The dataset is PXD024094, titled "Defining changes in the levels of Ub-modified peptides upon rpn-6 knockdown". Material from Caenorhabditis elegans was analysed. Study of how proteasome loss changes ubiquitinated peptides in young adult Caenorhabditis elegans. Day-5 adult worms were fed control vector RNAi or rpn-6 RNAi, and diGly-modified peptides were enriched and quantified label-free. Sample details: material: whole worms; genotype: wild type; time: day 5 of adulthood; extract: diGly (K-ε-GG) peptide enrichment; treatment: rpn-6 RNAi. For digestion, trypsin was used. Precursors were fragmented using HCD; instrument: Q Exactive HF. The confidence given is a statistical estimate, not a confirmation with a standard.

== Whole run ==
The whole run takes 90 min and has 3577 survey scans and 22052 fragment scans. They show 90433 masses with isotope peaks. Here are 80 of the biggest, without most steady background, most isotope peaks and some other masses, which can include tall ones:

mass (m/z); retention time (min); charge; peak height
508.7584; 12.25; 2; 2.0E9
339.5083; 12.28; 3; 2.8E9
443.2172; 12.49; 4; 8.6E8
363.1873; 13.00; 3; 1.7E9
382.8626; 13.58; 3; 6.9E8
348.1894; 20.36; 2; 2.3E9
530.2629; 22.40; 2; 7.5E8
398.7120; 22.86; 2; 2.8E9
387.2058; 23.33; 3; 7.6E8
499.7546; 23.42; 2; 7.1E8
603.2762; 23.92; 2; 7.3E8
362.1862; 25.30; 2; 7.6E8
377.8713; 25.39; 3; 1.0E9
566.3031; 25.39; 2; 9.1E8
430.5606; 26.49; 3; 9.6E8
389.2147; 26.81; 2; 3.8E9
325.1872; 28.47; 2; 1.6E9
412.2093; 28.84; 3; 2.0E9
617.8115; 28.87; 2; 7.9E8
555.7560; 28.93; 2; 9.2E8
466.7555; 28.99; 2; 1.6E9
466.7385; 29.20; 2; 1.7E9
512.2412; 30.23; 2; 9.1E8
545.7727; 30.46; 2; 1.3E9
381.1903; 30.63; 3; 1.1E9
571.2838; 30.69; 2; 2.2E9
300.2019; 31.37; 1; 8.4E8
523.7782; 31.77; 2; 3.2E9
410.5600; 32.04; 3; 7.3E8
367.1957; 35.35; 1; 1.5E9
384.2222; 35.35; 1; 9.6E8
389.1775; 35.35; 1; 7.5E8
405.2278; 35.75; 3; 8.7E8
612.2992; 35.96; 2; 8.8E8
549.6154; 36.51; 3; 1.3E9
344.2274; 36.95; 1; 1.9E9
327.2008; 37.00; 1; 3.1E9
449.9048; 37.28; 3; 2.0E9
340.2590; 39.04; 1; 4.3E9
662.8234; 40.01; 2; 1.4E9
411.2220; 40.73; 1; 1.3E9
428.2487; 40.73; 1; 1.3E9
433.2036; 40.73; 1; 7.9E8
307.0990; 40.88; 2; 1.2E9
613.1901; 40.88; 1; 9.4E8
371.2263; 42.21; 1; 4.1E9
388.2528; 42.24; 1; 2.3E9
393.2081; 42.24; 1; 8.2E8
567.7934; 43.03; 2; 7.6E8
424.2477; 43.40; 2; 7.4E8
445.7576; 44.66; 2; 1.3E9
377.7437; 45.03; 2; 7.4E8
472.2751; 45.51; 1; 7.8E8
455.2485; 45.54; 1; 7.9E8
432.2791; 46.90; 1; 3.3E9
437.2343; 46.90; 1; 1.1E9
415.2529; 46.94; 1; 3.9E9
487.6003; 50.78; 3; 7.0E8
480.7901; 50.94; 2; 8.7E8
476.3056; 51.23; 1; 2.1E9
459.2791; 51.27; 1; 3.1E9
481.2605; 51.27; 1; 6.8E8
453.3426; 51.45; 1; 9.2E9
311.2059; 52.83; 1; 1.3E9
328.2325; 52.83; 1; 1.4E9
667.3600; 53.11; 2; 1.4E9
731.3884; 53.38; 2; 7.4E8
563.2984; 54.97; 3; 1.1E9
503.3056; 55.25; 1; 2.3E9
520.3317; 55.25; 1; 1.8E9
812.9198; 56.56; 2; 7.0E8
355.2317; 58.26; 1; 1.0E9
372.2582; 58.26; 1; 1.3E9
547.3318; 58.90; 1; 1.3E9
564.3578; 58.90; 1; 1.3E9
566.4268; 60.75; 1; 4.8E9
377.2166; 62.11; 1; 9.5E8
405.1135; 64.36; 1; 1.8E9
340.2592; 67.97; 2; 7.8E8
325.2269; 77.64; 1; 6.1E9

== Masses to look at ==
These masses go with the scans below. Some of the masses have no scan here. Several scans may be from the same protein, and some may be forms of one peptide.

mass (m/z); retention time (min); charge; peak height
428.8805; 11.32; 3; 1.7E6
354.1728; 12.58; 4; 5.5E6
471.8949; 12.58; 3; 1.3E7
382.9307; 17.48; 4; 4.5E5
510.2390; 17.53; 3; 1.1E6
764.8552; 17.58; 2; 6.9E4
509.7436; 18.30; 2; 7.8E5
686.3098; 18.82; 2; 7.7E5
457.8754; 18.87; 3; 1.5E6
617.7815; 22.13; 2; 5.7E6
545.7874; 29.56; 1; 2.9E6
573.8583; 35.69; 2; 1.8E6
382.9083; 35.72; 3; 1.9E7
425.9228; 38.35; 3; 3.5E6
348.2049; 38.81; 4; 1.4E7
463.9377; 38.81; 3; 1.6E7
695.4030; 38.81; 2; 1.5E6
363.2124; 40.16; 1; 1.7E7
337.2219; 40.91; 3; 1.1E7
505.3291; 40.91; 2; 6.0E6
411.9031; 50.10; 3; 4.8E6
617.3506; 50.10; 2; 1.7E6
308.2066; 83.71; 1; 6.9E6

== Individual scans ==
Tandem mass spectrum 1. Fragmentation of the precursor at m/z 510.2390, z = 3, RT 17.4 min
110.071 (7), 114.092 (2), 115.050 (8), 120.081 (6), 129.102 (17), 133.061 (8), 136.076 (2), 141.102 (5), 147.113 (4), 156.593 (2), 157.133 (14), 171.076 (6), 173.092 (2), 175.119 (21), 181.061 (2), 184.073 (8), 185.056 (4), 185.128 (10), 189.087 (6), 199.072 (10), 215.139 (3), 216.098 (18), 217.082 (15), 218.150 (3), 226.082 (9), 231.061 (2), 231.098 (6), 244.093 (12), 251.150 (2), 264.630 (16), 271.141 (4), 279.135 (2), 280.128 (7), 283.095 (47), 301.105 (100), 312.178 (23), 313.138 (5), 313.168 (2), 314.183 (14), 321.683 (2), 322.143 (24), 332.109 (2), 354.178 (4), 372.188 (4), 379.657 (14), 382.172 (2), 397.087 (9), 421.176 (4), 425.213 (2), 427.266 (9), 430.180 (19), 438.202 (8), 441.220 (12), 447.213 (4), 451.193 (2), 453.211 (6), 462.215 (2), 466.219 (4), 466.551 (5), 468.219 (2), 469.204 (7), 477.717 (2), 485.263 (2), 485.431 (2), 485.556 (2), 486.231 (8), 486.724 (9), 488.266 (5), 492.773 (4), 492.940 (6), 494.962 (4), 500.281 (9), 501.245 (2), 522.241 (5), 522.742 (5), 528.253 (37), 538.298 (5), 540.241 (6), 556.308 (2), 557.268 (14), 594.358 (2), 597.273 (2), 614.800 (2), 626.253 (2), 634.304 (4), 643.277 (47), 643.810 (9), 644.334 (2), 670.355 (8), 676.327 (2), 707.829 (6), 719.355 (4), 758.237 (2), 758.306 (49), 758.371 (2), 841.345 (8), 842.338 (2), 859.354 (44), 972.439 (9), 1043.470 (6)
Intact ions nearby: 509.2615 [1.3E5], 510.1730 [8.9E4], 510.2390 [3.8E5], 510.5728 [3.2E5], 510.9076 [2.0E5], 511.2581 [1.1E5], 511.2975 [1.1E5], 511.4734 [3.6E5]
Sequences that fit:
#1 NEK(gg)AITDN(deam)SEHR [0.90]
From: Small ribosomal subunit protein uS10 (rps-20, Q8WQA8)
Identified fragments: 110.071 H immonium, 156.593 y2²⁺, 157.133 AI-CO internal, 175.119 y1, 185.128 AI internal, 189.087 TD-CO internal, 199.072 TD-H2O internal, 215.139 IT internal, 216.098 a2, 217.082 TD internal, 226.082 b2-H2O, 231.061 DN(deam) internal, 244.093 b2, 264.630 y4²⁺, 279.135 b4²⁺, 312.178 y2, 313.138 y5-H2O²⁺, 314.183 K(gg)A internal, 322.143 y5²⁺, 332.109 TDN(deam) internal, 354.178 EK(gg)-H2O internal, 372.188 EK(gg) internal, 379.657 y6²⁺, 421.176 y7-H2O²⁺, 427.266 K(gg)AI internal, 430.180 y7²⁺, 441.220 y3, 468.219 b3-H2O, 469.204 b3-NH3, 477.717 y8-H2O²⁺, 486.231 b3, 486.724 y8²⁺, 522.241 y9²⁺, 522.742 y9²⁺ 13C, 528.253 y4, 540.241 b4-NH3, 556.308 EK(gg)AI internal, 557.268 b4, 626.253 y5-NH3, 634.304 y10-H2O²⁺, 643.277 y5, 670.355 b5, 707.829 y11²⁺, 758.306 y6, 841.345 y7-H2O, 859.354 y7, 972.439 y8, 1043.470 y9

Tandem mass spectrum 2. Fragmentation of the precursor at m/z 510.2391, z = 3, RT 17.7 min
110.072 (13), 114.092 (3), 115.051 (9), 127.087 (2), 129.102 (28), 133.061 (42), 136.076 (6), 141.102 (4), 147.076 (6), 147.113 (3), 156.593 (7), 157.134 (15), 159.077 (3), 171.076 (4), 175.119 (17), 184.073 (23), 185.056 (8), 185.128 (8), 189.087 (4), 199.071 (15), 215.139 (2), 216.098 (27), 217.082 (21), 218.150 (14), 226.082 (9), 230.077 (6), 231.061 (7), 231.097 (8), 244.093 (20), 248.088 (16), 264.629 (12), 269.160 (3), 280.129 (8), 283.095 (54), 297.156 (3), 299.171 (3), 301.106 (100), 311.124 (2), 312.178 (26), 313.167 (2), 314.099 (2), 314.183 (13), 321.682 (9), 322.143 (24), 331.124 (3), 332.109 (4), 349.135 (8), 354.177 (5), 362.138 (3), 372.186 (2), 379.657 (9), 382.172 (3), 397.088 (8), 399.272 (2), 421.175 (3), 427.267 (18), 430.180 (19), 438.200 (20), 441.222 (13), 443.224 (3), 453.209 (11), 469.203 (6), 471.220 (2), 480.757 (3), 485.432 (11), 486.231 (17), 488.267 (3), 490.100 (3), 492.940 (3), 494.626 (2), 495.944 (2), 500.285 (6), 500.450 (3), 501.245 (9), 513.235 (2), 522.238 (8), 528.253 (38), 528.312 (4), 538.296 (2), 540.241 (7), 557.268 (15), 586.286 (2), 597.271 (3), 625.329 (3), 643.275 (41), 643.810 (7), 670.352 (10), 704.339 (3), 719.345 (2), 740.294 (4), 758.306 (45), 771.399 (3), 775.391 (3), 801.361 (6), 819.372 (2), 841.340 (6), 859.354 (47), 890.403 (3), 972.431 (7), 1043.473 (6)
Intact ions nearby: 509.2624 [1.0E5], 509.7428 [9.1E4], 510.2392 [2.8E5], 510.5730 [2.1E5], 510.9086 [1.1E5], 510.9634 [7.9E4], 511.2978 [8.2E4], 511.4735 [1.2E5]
The same precursor as scan 1 and at about the same time. Shared peaks include scan 1's y5²⁺, y6, y6²⁺, y7, y7²⁺, y8, y9 and y9²⁺.
Sequences that fit:
#1 NEK(gg)AITDN(deam)SEHR [0.90]
From: Small ribosomal subunit protein uS10 (rps-20, Q8WQA8)
Identified fragments: 110.072 H immonium, 156.593 y2²⁺, 157.134 AI-CO internal, 175.119 y1, 185.128 AI internal, 189.087 TD-CO internal, 199.071 TD-H2O internal, 215.139 IT internal, 216.098 a2, 217.082 TD internal, 226.082 b2-H2O, 231.061 DN(deam) internal, 244.093 b2, 264.629 y4²⁺, 312.178 y2, 314.099 TDN(deam)-H2O internal, 314.183 K(gg)A internal, 322.143 y5²⁺, 332.109 TDN(deam) internal, 354.177 EK(gg)-H2O internal, 372.186 EK(gg) internal, 379.657 y6²⁺, 421.175 y7-H2O²⁺, 427.267 K(gg)AI internal, 430.180 y7²⁺, 441.222 y3, 443.224 EK(gg)A internal, 469.203 b3-NH3, 486.231 b3, 513.235 y9-H2O²⁺, 522.238 y9²⁺, 528.253 y4, 528.312 K(gg)AIT internal, 540.241 b4-NH3, 557.268 b4, 643.275 y5, 670.352 b5, 740.294 y6-H2O, 758.306 y6, 771.399 b6, 841.340 y7-H2O, 859.354 y7, 972.431 y8, 1043.473 y9

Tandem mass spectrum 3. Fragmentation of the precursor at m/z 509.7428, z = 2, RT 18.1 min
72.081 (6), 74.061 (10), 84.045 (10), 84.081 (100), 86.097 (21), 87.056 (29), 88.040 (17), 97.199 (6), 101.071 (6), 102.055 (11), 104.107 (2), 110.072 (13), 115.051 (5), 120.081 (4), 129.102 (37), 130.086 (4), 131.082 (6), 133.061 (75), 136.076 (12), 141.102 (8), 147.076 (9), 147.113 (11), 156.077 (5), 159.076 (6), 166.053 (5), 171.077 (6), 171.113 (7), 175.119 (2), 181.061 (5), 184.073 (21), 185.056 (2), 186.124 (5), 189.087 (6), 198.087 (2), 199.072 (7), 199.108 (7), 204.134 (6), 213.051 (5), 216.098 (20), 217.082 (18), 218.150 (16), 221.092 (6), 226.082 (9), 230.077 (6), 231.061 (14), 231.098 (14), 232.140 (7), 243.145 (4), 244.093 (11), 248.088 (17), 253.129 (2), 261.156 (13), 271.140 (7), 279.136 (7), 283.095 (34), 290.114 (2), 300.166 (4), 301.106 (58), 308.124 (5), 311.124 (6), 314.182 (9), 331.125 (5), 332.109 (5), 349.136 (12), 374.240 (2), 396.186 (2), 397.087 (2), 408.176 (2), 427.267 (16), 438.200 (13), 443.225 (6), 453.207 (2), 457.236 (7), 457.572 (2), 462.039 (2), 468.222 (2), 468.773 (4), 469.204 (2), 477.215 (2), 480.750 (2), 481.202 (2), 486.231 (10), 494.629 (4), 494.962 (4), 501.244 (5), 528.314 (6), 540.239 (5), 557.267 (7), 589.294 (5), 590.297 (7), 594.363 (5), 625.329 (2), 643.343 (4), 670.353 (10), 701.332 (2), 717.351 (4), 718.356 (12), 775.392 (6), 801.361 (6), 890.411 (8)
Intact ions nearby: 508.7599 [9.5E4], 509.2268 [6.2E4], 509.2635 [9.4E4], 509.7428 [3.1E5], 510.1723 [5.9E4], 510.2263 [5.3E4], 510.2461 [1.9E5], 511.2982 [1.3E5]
Relative to scan 1, the neutral mass is about 510.22 Da lighter. Shared peaks include that scan's b2, b3, b4, b4²⁺ and b5. Moved by the same mass: scan 1's y6 to 248.088 (y2 here), y7 to 349.136 (y3 here).
Sequences that fit:
#1 NEK(gg)AITDN [0.99]
From: Small ribosomal subunit protein uS10 (rps-20, Q8WQA8)
Identified fragments: 74.061 T immonium, 84.045 E-H2O immonium, 86.097 L/I immonium, 87.056 a1, 88.040 D immonium, 102.055 E immonium, 115.051 y1-H2O, 133.061 y1, 216.098 a2, 226.082 b2-H2O, 230.077 y2-H2O, 231.061 y2-NH3, 244.093 b2, 248.088 y2, 279.136 b4²⁺, 331.125 y3-H2O, 332.109 y3-NH3, 349.136 y3, 427.267 K(gg)AI internal, 443.225 EK(gg)A internal, 468.222 b3-H2O, 469.204 b3-NH3, 486.231 b3, 528.314 K(gg)AIT internal, 540.239 b4-NH3, 557.267 b4, 670.353 b5, 775.392 y6

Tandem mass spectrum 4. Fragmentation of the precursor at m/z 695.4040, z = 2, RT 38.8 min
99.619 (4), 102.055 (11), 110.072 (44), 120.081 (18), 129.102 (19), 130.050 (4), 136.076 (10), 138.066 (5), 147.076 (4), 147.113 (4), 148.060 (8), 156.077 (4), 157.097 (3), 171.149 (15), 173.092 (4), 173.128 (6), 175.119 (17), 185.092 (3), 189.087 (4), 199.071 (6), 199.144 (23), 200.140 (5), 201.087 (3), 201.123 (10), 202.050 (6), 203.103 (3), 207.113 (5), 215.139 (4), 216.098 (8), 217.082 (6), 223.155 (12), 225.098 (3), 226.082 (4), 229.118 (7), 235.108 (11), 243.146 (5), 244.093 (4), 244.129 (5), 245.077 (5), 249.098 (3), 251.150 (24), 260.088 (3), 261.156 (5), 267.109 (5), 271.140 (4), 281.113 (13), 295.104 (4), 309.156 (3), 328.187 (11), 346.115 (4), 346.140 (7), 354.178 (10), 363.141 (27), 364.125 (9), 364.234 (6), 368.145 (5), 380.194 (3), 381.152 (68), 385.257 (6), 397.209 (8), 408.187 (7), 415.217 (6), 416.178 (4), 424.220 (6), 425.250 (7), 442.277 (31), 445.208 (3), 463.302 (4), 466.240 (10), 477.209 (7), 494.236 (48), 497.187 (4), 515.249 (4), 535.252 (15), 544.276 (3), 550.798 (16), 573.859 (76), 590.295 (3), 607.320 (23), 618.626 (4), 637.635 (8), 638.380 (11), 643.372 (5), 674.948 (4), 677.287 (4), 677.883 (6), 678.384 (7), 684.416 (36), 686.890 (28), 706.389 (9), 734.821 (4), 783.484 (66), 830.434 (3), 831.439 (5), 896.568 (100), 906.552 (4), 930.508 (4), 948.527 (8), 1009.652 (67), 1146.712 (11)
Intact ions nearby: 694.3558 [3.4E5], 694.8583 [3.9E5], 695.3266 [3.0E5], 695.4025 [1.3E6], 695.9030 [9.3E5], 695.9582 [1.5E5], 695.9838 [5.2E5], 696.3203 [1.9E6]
Sequences that fit:
#1 NEHLIVK(gg)GPIR [0.99]
From: Small ribosomal subunit protein uS10 (rps-20, Q8WQA8)
Identified fragments: 102.055 E immonium, 110.072 H immonium, 175.119 y1, 216.098 a2, 223.155 HL-CO internal, 226.082 b2-H2O, 244.093 b2, 249.098 EH-H2O internal, 251.150 HL internal, 267.109 EH internal, 363.141 b3-H2O, 364.125 b3-NH3, 364.234 HLI internal, 380.194 EHL internal, 381.152 b3, 385.257 y3, 425.250 y4-NH3, 442.277 y4, 463.302 HLIV internal, 466.240 a4, 477.209 b4-NH3, 494.236 b4, 573.859 y9²⁺, 590.295 b5-NH3, 607.320 b5, 638.380 y10²⁺, 684.416 y5, 686.890 precursor-NH3²⁺, 706.389 b6, 783.484 y6, 896.568 y7, 930.508 b7-H2O, 948.527 b7, 1009.652 y8, 1146.712 y9

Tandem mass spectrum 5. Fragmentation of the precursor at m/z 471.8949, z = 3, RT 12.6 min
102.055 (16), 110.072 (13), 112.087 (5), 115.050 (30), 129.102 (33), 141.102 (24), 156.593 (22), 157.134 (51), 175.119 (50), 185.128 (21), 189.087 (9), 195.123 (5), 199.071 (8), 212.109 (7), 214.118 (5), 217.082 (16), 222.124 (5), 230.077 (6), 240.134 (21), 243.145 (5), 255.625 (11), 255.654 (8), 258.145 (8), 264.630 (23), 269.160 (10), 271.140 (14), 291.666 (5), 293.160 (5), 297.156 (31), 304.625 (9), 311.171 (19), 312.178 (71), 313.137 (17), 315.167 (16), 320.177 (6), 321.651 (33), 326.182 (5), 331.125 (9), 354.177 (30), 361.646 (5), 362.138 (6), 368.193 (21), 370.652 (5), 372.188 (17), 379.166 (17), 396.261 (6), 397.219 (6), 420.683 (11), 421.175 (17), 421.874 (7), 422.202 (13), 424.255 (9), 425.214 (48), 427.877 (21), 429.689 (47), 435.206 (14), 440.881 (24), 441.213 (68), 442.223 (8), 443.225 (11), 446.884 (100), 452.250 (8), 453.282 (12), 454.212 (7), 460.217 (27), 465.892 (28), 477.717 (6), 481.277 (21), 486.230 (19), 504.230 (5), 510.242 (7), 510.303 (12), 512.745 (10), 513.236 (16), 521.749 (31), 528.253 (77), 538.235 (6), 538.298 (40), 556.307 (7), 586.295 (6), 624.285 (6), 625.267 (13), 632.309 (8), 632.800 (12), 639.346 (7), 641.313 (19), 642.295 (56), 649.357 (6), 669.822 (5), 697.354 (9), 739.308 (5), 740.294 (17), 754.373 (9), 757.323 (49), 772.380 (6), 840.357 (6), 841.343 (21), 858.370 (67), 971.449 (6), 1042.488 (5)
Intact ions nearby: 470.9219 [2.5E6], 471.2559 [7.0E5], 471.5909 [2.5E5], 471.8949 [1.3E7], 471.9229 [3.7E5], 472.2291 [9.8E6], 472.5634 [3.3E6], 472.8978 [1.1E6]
Relative to scan 1, the neutral mass is about 115.03 Da lighter. Shared peaks include scan 1's y1, y2, y2²⁺, y4 and y4²⁺.
Sequences that fit:
#1 NEKAITDNSEHR [0.95]
#2 ENKAITDNSEHR [0.05]
These differ by one swap of neighbours.
From: Small ribosomal subunit protein uS10 (rps-20, Q8WQA8)
Identified fragments (top candidate): 102.055 E immonium, 110.072 H immonium, 112.087 R-NH3 immonium, 156.593 y2²⁺, 157.134 AI-CO internal, 175.119 y1, 185.128 AI internal, 189.087 TD-CO internal, 199.071 TD-H2O internal, 212.109 y3-H2O²⁺, 217.082 TD internal, 230.077 DN internal, 240.134 EK-H2O internal, 255.625 y4-H2O²⁺, 258.145 EK internal, 264.630 y4²⁺, 312.178 y2, 313.137 y5-NH3²⁺, 320.177 b6-H2O²⁺, 321.651 y5²⁺, 331.125 TDN internal, 354.177 b3-H2O, 370.652 y6-NH3²⁺, 372.188 b3, 379.166 y6²⁺, 420.683 y7-H2O²⁺, 421.175 y7-NH3²⁺, 425.214 b4-H2O, 429.689 y7²⁺, 435.206 b8-NH3²⁺, 443.225 b4, 465.892 precursor-H2O³⁺, 477.717 y8-NH3²⁺, 486.230 y8²⁺, 510.242 y4-H2O, 512.745 y9-H2O²⁺, 513.236 y9-NH3²⁺, 521.749 y9²⁺, 528.253 y4, 538.298 b5-H2O, 556.307 b5, 624.285 y5-H2O, 625.267 y5-NH3, 639.346 b6-H2O, 641.313 y11-H2O²⁺, 642.295 y5, 739.308 y6-H2O, 740.294 y6-NH3, 754.373 b7-H2O, 757.323 y6, 772.380 b7, 840.357 y7-H2O, 841.343 y7-NH3, 858.370 y7, 971.449 y8, 1042.488 y9

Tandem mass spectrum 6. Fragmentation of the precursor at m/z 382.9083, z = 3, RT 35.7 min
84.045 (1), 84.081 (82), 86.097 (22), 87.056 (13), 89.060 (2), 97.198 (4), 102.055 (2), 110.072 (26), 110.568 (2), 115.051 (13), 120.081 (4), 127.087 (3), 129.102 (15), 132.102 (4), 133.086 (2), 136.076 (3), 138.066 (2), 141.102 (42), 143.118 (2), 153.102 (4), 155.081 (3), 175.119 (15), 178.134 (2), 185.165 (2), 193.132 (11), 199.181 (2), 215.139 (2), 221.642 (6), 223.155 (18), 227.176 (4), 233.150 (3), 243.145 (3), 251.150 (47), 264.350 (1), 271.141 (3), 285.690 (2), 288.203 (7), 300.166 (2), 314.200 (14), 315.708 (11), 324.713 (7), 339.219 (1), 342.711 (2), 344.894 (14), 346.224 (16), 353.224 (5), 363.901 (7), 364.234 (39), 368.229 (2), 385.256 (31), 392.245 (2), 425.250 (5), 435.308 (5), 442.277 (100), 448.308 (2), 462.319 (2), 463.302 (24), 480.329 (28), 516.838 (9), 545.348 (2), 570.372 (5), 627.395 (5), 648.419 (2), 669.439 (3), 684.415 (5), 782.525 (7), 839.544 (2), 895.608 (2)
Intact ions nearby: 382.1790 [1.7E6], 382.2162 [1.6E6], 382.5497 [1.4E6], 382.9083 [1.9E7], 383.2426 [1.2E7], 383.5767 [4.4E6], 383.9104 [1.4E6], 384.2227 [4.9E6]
Compared with scan 4, this peptide measures about 243.09 Da lighter. The peaks in common include scan 4's y1, y3, y4 and y5. Shifted by that mass: that scan's b4 to 251.150 (b2 here), b5 to 364.234 (b3 here), b6 to 463.302 (b4 here).
Sequences that fit:
#1 HLIVK(gg)GPIR [0.99]
From: Small ribosomal subunit protein uS10 (rps-20, Q8WQA8)
Identified fragments: 86.097 L/I immonium, 110.072 H immonium, 127.087 GP-CO internal, 155.081 GP internal, 175.119 y1, 193.132 y3²⁺, 199.181 LI-CO internal, 221.642 y4²⁺, 223.155 a2, 227.176 LI internal, 251.150 b2, 288.203 y2, 300.166 K(gg)G internal, 342.711 y5²⁺, 346.224 b3-H2O, 353.224 b5²⁺, 364.234 b3, 368.229 y3-NH3, 385.256 y3, 392.245 y6²⁺, 425.250 y4-NH3, 435.308 a4, 442.277 y4, 463.302 b4, 684.415 y5

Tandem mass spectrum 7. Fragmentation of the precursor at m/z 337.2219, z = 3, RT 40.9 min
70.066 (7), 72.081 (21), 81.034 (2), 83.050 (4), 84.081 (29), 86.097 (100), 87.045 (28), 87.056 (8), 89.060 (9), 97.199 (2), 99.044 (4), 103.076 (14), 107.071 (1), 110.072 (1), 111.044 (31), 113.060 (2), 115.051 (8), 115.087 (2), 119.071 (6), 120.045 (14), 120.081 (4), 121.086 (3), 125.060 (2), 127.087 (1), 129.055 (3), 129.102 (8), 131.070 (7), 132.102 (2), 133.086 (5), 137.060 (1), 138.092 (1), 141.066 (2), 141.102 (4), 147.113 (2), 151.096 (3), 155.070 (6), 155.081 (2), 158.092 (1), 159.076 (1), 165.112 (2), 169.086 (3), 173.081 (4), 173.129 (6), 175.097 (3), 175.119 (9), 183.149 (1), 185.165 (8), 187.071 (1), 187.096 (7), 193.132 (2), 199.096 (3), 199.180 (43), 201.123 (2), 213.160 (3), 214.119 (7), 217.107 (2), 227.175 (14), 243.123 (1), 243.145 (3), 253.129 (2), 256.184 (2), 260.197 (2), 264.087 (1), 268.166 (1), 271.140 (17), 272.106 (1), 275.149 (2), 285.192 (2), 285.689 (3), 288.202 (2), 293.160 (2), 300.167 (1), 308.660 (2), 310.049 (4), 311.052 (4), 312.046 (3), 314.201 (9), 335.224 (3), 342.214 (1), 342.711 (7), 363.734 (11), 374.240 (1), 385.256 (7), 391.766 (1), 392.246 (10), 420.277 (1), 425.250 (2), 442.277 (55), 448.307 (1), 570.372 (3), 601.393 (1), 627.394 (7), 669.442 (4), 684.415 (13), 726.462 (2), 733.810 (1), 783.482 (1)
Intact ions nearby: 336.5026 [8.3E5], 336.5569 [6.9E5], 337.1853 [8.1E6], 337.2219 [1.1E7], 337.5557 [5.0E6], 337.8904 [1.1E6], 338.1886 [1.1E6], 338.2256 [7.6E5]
Compared with scan 6, the neutral mass is about 137.06 Da lighter. Recurring here: that scan's y1, y2, y3, y3²⁺, y4, y5, y5²⁺ and y6²⁺. Shifted by that mass: that scan's b3 to 227.175 (b2 here).
Sequences that fit:
#1 LIVK(gg)GPIR [0.99]
From: Small ribosomal subunit protein uS10 (rps-20, Q8WQA8)
Identified fragments: 70.066 P immonium, 72.081 V immonium, 86.097 L/I immonium, 127.087 GP-CO internal, 155.081 GP internal, 158.092 y1-NH3, 175.119 y1, 185.165 IV-CO internal, 193.132 y3²⁺, 199.180 a2, 213.160 IV internal, 227.175 b2, 268.166 GPI internal, 288.202 y2, 300.167 K(gg)G internal, 342.214 VK(gg) internal, 342.711 y5²⁺, 385.256 y3, 392.246 y6²⁺, 425.250 y4-NH3, 442.277 y4, 684.415 y5, 783.482 y6

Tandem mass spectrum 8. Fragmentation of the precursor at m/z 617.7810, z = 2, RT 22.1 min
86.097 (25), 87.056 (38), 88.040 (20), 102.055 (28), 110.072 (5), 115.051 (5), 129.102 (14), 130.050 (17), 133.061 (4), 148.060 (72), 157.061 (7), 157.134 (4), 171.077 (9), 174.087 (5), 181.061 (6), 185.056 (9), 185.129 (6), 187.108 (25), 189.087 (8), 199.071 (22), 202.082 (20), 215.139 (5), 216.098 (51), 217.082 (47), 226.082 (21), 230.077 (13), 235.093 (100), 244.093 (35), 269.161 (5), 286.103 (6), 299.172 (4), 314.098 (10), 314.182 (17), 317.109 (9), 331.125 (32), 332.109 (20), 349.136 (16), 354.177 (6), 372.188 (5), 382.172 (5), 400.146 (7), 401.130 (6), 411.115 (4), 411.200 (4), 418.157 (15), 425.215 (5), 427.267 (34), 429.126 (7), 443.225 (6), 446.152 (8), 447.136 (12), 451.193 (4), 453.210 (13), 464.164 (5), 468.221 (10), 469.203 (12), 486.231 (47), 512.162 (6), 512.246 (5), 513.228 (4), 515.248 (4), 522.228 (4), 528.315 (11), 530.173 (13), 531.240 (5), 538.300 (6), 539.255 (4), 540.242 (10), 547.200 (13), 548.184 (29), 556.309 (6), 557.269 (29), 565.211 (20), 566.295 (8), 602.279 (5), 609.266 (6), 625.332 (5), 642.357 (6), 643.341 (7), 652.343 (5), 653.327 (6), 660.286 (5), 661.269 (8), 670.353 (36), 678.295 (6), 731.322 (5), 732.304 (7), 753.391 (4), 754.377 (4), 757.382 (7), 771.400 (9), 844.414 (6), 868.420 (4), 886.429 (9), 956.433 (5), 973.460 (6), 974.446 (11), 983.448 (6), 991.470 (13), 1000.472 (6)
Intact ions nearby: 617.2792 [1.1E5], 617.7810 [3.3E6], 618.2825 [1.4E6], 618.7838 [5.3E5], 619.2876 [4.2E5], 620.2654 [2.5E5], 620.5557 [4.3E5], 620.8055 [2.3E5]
Against scan 3, this peptide measures about 216.08 Da heavier. Recurring here: scan 3's b2, b3, b4 and b5. Shifted by that mass: that scan's y1 to 349.136 (y3 here), y2 to 464.164 (y4 here), y3 to 565.211 (y5 here), y6 to 991.470 (y8 here).
Sequences that fit:
#1 NEK(gg)AITDNSE [0.99]
From: Small ribosomal subunit protein uS10 (rps-20, Q8WQA8)
Identified fragments: 86.097 L/I immonium, 87.056 a1, 88.040 D immonium, 102.055 E immonium, 130.050 y1-H2O, 148.060 y1, 157.134 AI-CO internal, 174.087 NS-CO internal, 185.129 AI internal, 202.082 NS internal, 215.139 IT internal, 216.098 a2, 217.082 y2-H2O, 226.082 b2-H2O, 230.077 DN internal, 235.093 y2, 244.093 b2, 314.182 K(gg)A internal, 317.109 DNS internal, 331.125 y3-H2O, 332.109 y3-NH3, 349.136 y3, 354.177 EK(gg)-H2O internal, 372.188 EK(gg) internal, 418.157 TDNS internal, 425.215 EK(gg)A-H2O internal, 427.267 K(gg)AI internal, 443.225 EK(gg)A internal, 446.152 y4-H2O, 447.136 y4-NH3, 464.164 y4, 468.221 b3-H2O, 469.203 b3-NH3, 486.231 b3, 528.315 K(gg)AIT internal, 539.255 b4-H2O, 540.242 b4-NH3, 547.200 y5-H2O, 548.184 y5-NH3, 556.309 EK(gg)AI internal, 557.269 b4, 565.211 y5, 609.266 precursor-NH3²⁺, 642.357 a5, 652.343 b5-H2O, 653.327 b5-NH3, 660.286 y6-H2O, 661.269 y6-NH3, 670.353 b5, 678.295 y6, 731.322 y7-H2O, 732.304 y7-NH3, 753.391 b6-H2O, 754.377 b6-NH3, 771.400 b6, 868.420 b7-H2O, 886.429 b7, 973.460 y8-H2O, 974.446 y8-NH3, 983.448 b8-NH3, 991.470 y8, 1000.472 b8

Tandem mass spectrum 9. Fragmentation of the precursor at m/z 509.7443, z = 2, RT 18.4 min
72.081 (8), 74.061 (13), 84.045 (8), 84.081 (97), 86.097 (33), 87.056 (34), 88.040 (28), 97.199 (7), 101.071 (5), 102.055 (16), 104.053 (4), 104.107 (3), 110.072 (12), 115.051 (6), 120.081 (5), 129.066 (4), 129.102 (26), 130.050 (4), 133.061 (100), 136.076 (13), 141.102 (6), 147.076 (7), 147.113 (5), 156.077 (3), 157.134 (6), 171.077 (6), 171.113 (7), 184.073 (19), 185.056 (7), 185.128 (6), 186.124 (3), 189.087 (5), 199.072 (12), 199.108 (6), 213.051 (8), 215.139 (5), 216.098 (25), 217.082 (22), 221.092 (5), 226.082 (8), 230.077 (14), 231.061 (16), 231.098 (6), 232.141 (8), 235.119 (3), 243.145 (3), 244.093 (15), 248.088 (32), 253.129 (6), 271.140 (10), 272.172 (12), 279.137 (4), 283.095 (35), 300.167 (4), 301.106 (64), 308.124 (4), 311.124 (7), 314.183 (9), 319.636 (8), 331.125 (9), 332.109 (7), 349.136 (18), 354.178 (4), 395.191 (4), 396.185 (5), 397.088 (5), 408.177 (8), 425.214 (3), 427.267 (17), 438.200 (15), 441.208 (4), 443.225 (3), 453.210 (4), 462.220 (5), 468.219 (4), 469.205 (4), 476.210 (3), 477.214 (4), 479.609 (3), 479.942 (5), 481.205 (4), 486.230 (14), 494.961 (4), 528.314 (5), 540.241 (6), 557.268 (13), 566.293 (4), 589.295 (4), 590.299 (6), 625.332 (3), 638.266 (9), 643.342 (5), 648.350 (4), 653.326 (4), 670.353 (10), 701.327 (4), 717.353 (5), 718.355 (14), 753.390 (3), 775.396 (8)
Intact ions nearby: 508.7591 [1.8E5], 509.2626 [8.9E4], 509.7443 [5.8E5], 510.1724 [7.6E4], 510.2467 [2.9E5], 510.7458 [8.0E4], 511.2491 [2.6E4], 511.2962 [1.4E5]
Same precursor as scan 3 and at about the same time. Recurring here: scan 3's b3, b4, b4²⁺, b5, y1, y2, y3 and y6.
Sequences that fit:
#1 NEK(gg)AITDN [0.99]
From: Small ribosomal subunit protein uS10 (rps-20, Q8WQA8)
Identified fragments: 74.061 T immonium, 84.045 E-H2O immonium, 86.097 L/I immonium, 87.056 a1, 88.040 D immonium, 102.055 E immonium, 115.051 y1-H2O, 133.061 y1, 216.098 a2, 226.082 b2-H2O, 230.077 y2-H2O, 231.061 y2-NH3, 244.093 b2, 248.088 y2, 279.137 b4²⁺, 331.125 y3-H2O, 332.109 y3-NH3, 349.136 y3, 425.214 EK(gg)A-H2O internal, 427.267 K(gg)AI internal, 443.225 EK(gg)A internal, 462.220 y4, 468.219 b3-H2O, 469.205 b3-NH3, 486.230 b3, 528.314 K(gg)AIT internal, 540.241 b4-NH3, 557.268 b4, 653.326 b5-NH3, 670.353 b5, 753.390 b6-H2O, 775.396 y6

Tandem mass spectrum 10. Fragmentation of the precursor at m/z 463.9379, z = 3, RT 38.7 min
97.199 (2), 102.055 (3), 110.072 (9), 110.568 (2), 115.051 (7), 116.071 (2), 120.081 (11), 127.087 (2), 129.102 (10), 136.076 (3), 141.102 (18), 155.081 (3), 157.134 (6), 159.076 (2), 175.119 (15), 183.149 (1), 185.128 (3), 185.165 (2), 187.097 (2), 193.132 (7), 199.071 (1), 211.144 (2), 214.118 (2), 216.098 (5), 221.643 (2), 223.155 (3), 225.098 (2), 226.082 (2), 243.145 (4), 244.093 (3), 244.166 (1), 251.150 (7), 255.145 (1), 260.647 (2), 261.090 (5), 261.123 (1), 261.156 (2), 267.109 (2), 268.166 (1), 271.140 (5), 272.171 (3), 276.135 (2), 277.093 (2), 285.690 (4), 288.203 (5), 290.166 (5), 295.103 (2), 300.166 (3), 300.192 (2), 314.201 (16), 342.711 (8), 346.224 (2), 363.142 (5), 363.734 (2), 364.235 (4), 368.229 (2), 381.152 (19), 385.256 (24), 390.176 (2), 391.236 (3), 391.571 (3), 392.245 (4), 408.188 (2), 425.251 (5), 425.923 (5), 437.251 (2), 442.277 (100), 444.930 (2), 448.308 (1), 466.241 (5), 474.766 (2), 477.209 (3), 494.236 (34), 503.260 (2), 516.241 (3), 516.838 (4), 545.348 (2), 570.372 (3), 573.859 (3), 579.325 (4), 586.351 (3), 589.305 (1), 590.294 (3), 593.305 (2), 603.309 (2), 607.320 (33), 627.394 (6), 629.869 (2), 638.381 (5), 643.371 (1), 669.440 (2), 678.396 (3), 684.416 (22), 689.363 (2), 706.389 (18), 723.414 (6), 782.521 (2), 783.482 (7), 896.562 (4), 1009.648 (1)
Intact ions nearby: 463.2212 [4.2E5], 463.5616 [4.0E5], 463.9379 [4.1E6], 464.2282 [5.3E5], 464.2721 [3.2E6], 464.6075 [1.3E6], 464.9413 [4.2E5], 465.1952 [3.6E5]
The same neutral mass as scan 4, at another charge and at about the same time. Recurring here: that scan's y3, y4, y5, y6, y7, y8, y9²⁺ and y10²⁺.
Sequences that fit:
#1 NEHLIVK(gg)GPIR [0.99]
From: Small ribosomal subunit protein uS10 (rps-20, Q8WQA8)
Identified fragments: 102.055 E immonium, 110.072 H immonium, 127.087 GP-CO internal, 155.081 GP internal, 175.119 y1, 183.149 PI-CO internal, 193.132 y3²⁺, 211.144 PI internal, 216.098 a2, 221.643 y4²⁺, 223.155 HL-CO internal, 226.082 b2-H2O, 244.093 b2, 251.150 HL internal, 267.109 EH internal, 268.166 GPI internal, 272.171 K(gg)G-CO internal, 288.203 y2, 300.166 K(gg)G internal, 342.711 y5²⁺, 363.142 b3-H2O, 364.235 HLI internal, 368.229 y3-NH3, 381.152 b3, 385.256 y3, 392.245 y6²⁺, 425.251 y4-NH3, 425.923 y10³⁺, 442.277 y4, 466.241 a4, 474.766 b7²⁺, 477.209 b4-NH3, 494.236 b4, 573.859 y9²⁺, 579.325 a5, 589.305 b5-H2O, 590.294 b5-NH3, 607.320 b5, 629.869 y10-NH3²⁺, 638.381 y10²⁺, 678.396 a6, 684.416 y5, 689.363 b6-NH3, 706.389 b6, 783.482 y6, 896.562 y7, 1009.648 y8

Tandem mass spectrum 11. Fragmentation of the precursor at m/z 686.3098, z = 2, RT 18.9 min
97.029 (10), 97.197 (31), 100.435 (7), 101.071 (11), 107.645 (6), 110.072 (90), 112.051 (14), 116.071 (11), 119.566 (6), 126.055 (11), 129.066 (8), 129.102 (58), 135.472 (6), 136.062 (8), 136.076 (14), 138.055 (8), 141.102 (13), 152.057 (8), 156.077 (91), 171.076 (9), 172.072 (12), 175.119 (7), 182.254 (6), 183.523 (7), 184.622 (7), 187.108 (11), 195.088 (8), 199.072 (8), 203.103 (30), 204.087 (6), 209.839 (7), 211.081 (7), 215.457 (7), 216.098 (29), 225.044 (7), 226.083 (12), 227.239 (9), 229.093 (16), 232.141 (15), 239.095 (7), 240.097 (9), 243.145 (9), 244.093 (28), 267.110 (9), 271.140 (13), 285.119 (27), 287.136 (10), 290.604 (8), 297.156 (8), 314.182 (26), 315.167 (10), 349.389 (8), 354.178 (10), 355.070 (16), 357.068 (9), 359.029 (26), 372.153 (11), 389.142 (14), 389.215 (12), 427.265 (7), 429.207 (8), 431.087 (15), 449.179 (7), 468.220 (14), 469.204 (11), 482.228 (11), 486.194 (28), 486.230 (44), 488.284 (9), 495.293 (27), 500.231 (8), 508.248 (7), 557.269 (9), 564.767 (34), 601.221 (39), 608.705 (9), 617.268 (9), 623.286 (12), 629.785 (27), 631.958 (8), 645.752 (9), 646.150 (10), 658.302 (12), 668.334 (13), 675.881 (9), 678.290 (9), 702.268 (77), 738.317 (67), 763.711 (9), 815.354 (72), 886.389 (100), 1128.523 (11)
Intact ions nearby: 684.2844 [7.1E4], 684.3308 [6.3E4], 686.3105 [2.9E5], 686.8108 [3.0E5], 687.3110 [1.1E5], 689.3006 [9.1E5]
Against scan 8, the neutral mass is about 137.06 Da heavier. The peaks in common include scan 8's b2, b3 and b4. Moved by the same mass: that scan's y1 to 285.119 (y2 here), y2 to 372.153 (y3 here), y3 to 486.194 (y4 here), y4 to 601.221 (y5 here), y5 to 702.268 (y6 here).
Sequences that fit:
#1 NEK(gg)AITDNSEH [0.99]
From: Small ribosomal subunit protein uS10 (rps-20, Q8WQA8)
Identified fragments: 110.072 H immonium, 156.077 y1, 216.098 a2, 226.083 b2-H2O, 244.093 b2, 267.110 y2-H2O, 285.119 y2, 314.182 K(gg)A internal, 372.153 y3, 427.265 K(gg)AI internal, 468.220 b3-H2O, 469.204 b3-NH3, 486.194 y4, 486.230 b3, 557.269 b4, 564.767 y9²⁺, 601.221 y5, 702.268 y6, 815.354 y7, 886.389 y8, 1128.523 y9

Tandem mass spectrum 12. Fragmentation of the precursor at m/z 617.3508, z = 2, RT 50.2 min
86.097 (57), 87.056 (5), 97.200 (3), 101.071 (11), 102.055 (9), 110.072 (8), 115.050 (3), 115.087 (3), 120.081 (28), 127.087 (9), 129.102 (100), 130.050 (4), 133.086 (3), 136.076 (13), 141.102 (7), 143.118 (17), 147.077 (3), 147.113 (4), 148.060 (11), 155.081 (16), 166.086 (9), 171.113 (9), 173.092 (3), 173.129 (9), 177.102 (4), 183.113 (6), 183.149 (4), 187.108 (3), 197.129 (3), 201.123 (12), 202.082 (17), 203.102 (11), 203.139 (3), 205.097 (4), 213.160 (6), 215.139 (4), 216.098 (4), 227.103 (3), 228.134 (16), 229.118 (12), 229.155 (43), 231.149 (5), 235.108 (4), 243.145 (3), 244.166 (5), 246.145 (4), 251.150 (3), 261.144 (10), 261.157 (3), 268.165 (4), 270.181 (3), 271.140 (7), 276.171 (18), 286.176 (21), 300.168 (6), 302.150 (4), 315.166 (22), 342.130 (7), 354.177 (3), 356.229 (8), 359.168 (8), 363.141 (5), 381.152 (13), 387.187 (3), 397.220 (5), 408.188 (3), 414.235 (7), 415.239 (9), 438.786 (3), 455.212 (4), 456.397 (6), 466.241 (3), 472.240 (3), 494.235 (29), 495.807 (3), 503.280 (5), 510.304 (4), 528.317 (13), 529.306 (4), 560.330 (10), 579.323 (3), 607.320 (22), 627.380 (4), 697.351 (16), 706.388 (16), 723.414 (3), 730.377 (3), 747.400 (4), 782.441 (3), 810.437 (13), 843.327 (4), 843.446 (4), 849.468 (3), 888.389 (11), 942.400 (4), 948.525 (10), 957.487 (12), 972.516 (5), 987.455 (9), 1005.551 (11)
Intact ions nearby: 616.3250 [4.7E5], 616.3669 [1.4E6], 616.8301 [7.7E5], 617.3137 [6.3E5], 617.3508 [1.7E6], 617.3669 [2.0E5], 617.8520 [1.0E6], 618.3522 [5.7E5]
Against scan 10, this peptide measures about 156.10 Da lighter. Shared peaks include scan 10's b3, b4, b5 and b6. Shifted by that mass, divided by the ion's charge: scan 10's y3 to 229.155 (y2 here), y4 to 286.176 (y3 here), y5 to 528.317 (y4 here), y6 to 627.380 (y5 here), y9²⁺ to 495.807 (y8²⁺ here).
Sequences that fit:
#1 NEHLIVK(gg)GPI [0.99]
From: Small ribosomal subunit protein uS10 (rps-20, Q8WQA8)
Identified fragments: 86.097 L/I immonium, 87.056 a1, 102.055 E immonium, 110.072 H immonium, 216.098 a2, 229.155 y2, 268.165 y3-H2O, 286.176 y3, 363.141 b3-H2O, 381.152 b3, 397.220 K(gg)GP internal, 466.241 a4, 494.235 b4, 495.807 y8²⁺, 503.280 b8²⁺, 510.304 y4-H2O, 528.317 y4, 560.330 y9²⁺, 579.323 a5, 607.320 b5, 627.380 y5, 706.388 b6, 948.525 b7, 1005.551 b8

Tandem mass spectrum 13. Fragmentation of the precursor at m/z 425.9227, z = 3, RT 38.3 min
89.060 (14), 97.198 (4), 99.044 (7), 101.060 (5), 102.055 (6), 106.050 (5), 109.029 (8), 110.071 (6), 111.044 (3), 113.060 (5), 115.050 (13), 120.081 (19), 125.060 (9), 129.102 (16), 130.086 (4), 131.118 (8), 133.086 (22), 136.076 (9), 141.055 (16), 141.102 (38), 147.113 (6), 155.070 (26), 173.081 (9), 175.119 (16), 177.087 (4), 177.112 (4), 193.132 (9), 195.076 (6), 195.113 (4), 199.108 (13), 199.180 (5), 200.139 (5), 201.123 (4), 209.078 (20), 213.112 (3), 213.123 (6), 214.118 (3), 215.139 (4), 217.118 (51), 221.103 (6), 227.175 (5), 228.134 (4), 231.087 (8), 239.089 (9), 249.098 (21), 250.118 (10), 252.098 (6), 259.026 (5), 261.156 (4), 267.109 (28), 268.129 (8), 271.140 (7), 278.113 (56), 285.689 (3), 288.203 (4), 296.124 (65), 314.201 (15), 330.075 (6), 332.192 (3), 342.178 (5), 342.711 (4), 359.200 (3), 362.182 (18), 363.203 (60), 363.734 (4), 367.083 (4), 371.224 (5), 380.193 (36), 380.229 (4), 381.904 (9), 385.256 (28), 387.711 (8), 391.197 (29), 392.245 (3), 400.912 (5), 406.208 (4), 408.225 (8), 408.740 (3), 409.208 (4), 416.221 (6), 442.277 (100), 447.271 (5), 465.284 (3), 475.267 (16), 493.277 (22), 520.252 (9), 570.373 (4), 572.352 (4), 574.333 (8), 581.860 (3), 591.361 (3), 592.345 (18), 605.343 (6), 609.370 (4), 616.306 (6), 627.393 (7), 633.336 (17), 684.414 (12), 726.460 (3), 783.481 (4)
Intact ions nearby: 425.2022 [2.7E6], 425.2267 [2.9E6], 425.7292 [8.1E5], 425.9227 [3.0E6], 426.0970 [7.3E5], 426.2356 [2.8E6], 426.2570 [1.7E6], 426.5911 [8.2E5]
Against scan 10, the neutral mass is about 114.05 Da lighter. Recurring here: that scan's y2, y3, y3²⁺, y4, y5, y5²⁺, y6 and y6²⁺. Moved by the same mass: that scan's b3 to 267.109 (b2 here), b4 to 380.193 (b3 here), b5 to 493.277 (b4 here), b6 to 592.345 (b5 here).
Sequences that fit:
#1 EHLIVK(gg)GPIR [0.99]
From: Small ribosomal subunit protein uS10 (rps-20, Q8WQA8)
Identified fragments: 102.055 a1, 110.071 H immonium, 175.119 y1, 193.132 y3²⁺, 249.098 b2-H2O, 267.109 b2, 288.203 y2, 342.711 y5²⁺, 362.182 b3-H2O, 380.193 b3, 385.256 y3, 392.245 y6²⁺, 408.740 b6-H2O²⁺, 442.277 y4, 465.284 a4, 475.267 b4-H2O, 493.277 b4, 574.333 b5-H2O, 592.345 b5, 684.414 y5, 783.481 y6

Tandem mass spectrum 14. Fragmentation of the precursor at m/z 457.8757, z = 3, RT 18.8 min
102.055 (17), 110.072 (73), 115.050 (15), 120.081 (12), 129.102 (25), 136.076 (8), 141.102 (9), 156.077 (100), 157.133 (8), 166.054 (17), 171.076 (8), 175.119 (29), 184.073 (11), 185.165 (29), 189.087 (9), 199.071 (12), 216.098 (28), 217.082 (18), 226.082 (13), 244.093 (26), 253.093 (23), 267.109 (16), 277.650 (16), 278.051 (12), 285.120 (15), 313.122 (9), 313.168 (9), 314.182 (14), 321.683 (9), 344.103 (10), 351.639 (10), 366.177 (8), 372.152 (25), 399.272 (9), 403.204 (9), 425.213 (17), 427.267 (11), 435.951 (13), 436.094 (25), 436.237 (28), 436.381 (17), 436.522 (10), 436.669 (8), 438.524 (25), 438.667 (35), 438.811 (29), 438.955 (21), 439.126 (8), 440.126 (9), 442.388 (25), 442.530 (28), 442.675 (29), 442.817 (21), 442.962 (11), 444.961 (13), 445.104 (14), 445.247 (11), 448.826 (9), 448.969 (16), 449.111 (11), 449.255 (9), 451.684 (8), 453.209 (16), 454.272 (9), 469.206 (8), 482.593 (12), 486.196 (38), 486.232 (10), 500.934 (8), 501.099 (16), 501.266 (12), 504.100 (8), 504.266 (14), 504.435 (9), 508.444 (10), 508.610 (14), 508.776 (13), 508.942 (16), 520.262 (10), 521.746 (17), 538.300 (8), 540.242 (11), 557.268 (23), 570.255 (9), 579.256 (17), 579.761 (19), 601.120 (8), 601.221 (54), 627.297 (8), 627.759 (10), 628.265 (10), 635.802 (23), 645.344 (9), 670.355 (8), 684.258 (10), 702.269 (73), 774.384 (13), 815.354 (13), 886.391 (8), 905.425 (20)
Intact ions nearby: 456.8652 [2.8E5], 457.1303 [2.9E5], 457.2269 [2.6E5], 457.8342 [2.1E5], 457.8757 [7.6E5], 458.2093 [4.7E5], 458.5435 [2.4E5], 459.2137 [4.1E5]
Same neutral mass as scan 11, in a different charge state and at about the same time. Recurring here: scan 11's y1, y2, y3, y4, y5, y6, y7 and y8.
Sequences that fit:
#1 NEK(gg)AITDNSEH [0.99]
From: Small ribosomal subunit protein uS10 (rps-20, Q8WQA8)
Identified fragments: 102.055 E immonium, 110.072 H immonium, 156.077 y1, 216.098 a2, 226.082 b2-H2O, 244.093 b2, 267.109 y2-H2O, 285.120 y2, 351.639 y6²⁺, 372.152 y3, 427.267 K(gg)AI internal, 469.206 b3-NH3, 486.196 y4, 486.232 b3, 540.242 b4-NH3, 557.268 b4, 601.221 y5, 670.355 b5, 684.258 y6-H2O, 702.269 y6, 815.354 y7, 886.391 y8

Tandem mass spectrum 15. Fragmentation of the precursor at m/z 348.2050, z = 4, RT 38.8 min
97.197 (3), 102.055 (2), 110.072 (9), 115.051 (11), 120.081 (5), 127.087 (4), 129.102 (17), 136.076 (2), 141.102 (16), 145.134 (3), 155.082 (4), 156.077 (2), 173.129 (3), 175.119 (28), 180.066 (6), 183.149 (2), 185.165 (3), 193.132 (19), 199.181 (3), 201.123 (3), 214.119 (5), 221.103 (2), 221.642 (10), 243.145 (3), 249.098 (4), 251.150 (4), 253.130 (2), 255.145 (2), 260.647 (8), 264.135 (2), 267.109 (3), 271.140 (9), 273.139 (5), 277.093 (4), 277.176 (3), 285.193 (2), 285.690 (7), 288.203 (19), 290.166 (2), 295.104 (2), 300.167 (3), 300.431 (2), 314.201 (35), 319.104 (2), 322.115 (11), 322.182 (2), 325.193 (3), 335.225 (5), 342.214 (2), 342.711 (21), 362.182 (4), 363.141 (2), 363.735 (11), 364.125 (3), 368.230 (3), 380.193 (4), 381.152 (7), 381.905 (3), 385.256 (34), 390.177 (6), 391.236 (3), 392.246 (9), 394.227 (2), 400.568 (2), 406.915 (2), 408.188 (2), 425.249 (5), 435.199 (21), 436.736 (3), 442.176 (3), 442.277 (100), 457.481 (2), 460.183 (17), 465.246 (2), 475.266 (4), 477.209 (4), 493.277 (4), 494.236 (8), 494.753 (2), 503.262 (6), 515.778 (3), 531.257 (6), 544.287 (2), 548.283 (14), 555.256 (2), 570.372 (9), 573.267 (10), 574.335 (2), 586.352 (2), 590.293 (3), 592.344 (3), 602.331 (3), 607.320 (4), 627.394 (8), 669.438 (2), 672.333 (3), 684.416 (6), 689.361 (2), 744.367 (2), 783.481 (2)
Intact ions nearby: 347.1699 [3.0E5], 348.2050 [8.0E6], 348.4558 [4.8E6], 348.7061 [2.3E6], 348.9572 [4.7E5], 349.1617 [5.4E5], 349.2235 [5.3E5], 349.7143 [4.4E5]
Same neutral mass as scan 10, in a different charge state and at about the same time. The peaks in common include scan 10's y3, y3²⁺, y4, y4²⁺, y5, y5²⁺, y6 and y6²⁺.
Sequences that fit:
#1 NEHLIVK(gg)GPIR [0.99]
From: Small ribosomal subunit protein uS10 (rps-20, Q8WQA8)
Identified fragments: 102.055 E immonium, 110.072 H immonium, 127.087 GP-CO internal, 155.082 GP internal, 175.119 y1, 193.132 y3²⁺, 221.642 y4²⁺, 249.098 EH-H2O internal, 251.150 HL internal, 267.109 EH internal, 288.203 y2, 300.167 K(gg)G internal, 342.214 VK(gg) internal, 342.711 y5²⁺, 362.182 EHL-H2O internal, 363.141 b3-H2O, 364.125 b3-NH3, 368.230 y3-NH3, 380.193 EHL internal, 381.152 b3, 385.256 y3, 392.246 y6²⁺, 425.249 y4-NH3, 442.277 y4, 477.209 b4-NH3, 493.277 EHLI internal, 494.236 b4, 590.293 b5-NH3, 607.320 b5, 684.416 y5, 689.361 b6-NH3, 783.481 y6

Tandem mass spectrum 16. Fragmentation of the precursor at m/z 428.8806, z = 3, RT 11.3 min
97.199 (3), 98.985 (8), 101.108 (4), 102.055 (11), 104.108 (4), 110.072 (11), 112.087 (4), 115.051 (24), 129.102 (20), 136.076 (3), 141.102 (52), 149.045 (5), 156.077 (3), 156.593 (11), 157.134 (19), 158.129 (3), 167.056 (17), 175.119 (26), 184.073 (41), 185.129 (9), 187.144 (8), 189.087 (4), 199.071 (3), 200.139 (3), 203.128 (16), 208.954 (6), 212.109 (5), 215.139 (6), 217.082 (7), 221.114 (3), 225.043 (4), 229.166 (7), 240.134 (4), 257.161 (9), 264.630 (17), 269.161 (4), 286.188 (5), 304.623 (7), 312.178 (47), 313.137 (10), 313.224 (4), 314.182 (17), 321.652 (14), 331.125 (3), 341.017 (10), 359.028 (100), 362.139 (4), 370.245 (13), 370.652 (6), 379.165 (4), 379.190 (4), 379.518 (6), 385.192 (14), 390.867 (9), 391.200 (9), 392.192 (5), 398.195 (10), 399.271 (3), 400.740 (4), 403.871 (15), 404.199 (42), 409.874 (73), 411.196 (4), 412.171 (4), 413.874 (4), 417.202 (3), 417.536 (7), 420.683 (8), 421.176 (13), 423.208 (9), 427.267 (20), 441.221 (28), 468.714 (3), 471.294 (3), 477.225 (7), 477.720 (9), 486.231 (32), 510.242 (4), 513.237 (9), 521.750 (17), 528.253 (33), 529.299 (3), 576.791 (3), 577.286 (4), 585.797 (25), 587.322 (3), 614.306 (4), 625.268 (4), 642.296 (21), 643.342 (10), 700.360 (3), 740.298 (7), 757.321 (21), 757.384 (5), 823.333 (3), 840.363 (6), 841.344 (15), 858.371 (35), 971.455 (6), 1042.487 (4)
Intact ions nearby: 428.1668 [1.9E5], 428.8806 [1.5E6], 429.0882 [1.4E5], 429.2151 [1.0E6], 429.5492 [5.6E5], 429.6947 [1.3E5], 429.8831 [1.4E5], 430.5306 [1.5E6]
Against scan 5, the neutral mass is about 129.04 Da lighter. Shared peaks include scan 5's y5²⁺, y6, y6²⁺, y7, y8, y8²⁺, y9 and y9²⁺. Moved by the same mass: scan 5's b4 to 314.182 (b2 here), b5 to 427.267 (b3 here), b7 to 643.342 (b5 here).
Sequences that fit:
#1 K(gg)AITDNSEHR [0.99]
From: Small ribosomal subunit protein uS10 (rps-20, Q8WQA8)
Identified fragments: 102.055 E immonium, 110.072 H immonium, 112.087 R-NH3 immonium, 156.593 y2²⁺, 157.134 AI-CO internal, 175.119 y1, 185.129 AI internal, 187.144 IT-CO internal, 189.087 TD-CO internal, 199.071 TD-H2O internal, 212.109 y3-H2O²⁺, 215.139 IT internal, 217.082 TD internal, 221.114 y3²⁺, 264.630 y4²⁺, 286.188 a2, 312.178 y2, 313.137 y5-NH3²⁺, 314.182 b2, 321.652 y5²⁺, 331.125 TDN internal, 370.652 y6-NH3²⁺, 379.165 y6²⁺, 399.271 a3, 420.683 y7-H2O²⁺, 421.176 y7-NH3²⁺, 423.208 precursor-NH3³⁺, 427.267 b3, 441.221 y3, 477.225 y8-H2O²⁺, 477.720 y8-NH3²⁺, 486.231 y8²⁺, 510.242 y4-H2O, 513.237 y9-NH3²⁺, 521.750 y9²⁺, 528.253 y4, 625.268 y5-NH3, 642.296 y5, 643.342 b5, 740.298 y6-NH3, 757.321 y6, 757.384 b6, 840.363 y7-H2O, 841.344 y7-NH3, 858.371 y7, 971.455 y8, 1042.487 y9

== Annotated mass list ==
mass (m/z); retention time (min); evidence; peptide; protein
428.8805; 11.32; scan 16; K(gg)AITDNSEHR; rps-20
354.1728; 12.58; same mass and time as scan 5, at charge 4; NEKAITDNSEHR; rps-20
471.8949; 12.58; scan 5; NEKAITDNSEHR; rps-20
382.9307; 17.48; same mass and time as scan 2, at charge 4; NEK(gg)AITDN(deam)SEHR; rps-20
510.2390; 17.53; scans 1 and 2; NEK(gg)AITDN(deam)SEHR; rps-20
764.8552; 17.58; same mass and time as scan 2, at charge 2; NEK(gg)AITDN(deam)SEHR; rps-20
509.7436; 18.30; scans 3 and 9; NEK(gg)AITDN; rps-20
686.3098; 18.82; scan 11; NEK(gg)AITDNSEH; rps-20
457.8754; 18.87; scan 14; NEK(gg)AITDNSEH; rps-20
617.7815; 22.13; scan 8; NEK(gg)AITDNSE; rps-20
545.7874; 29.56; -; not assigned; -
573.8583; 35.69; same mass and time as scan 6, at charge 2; HLIVK(gg)GPIR; rps-20
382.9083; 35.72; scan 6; HLIVK(gg)GPIR; rps-20
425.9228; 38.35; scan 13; EHLIVK(gg)GPIR; rps-20
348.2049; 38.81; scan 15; NEHLIVK(gg)GPIR; rps-20
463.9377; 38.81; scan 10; NEHLIVK(gg)GPIR; rps-20
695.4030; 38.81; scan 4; NEHLIVK(gg)GPIR; rps-20
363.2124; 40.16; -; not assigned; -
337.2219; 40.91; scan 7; LIVK(gg)GPIR; rps-20
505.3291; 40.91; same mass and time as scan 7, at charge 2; LIVK(gg)GPIR; rps-20
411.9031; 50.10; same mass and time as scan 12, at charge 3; NEHLIVK(gg)GPI; rps-20
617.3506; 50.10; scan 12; NEHLIVK(gg)GPI; rps-20
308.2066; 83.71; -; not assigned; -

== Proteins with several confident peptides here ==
- Scans 1, 2, 3, 4, 5, 6, 7, 8, 9, 10, 11, 12, 13, 14, 15 and 16: 10 peptides of Small ribosomal subunit protein uS10 (rps-20, Q8WQA8). These scans cover residues 7-18 and 44-54 of its 117 residues.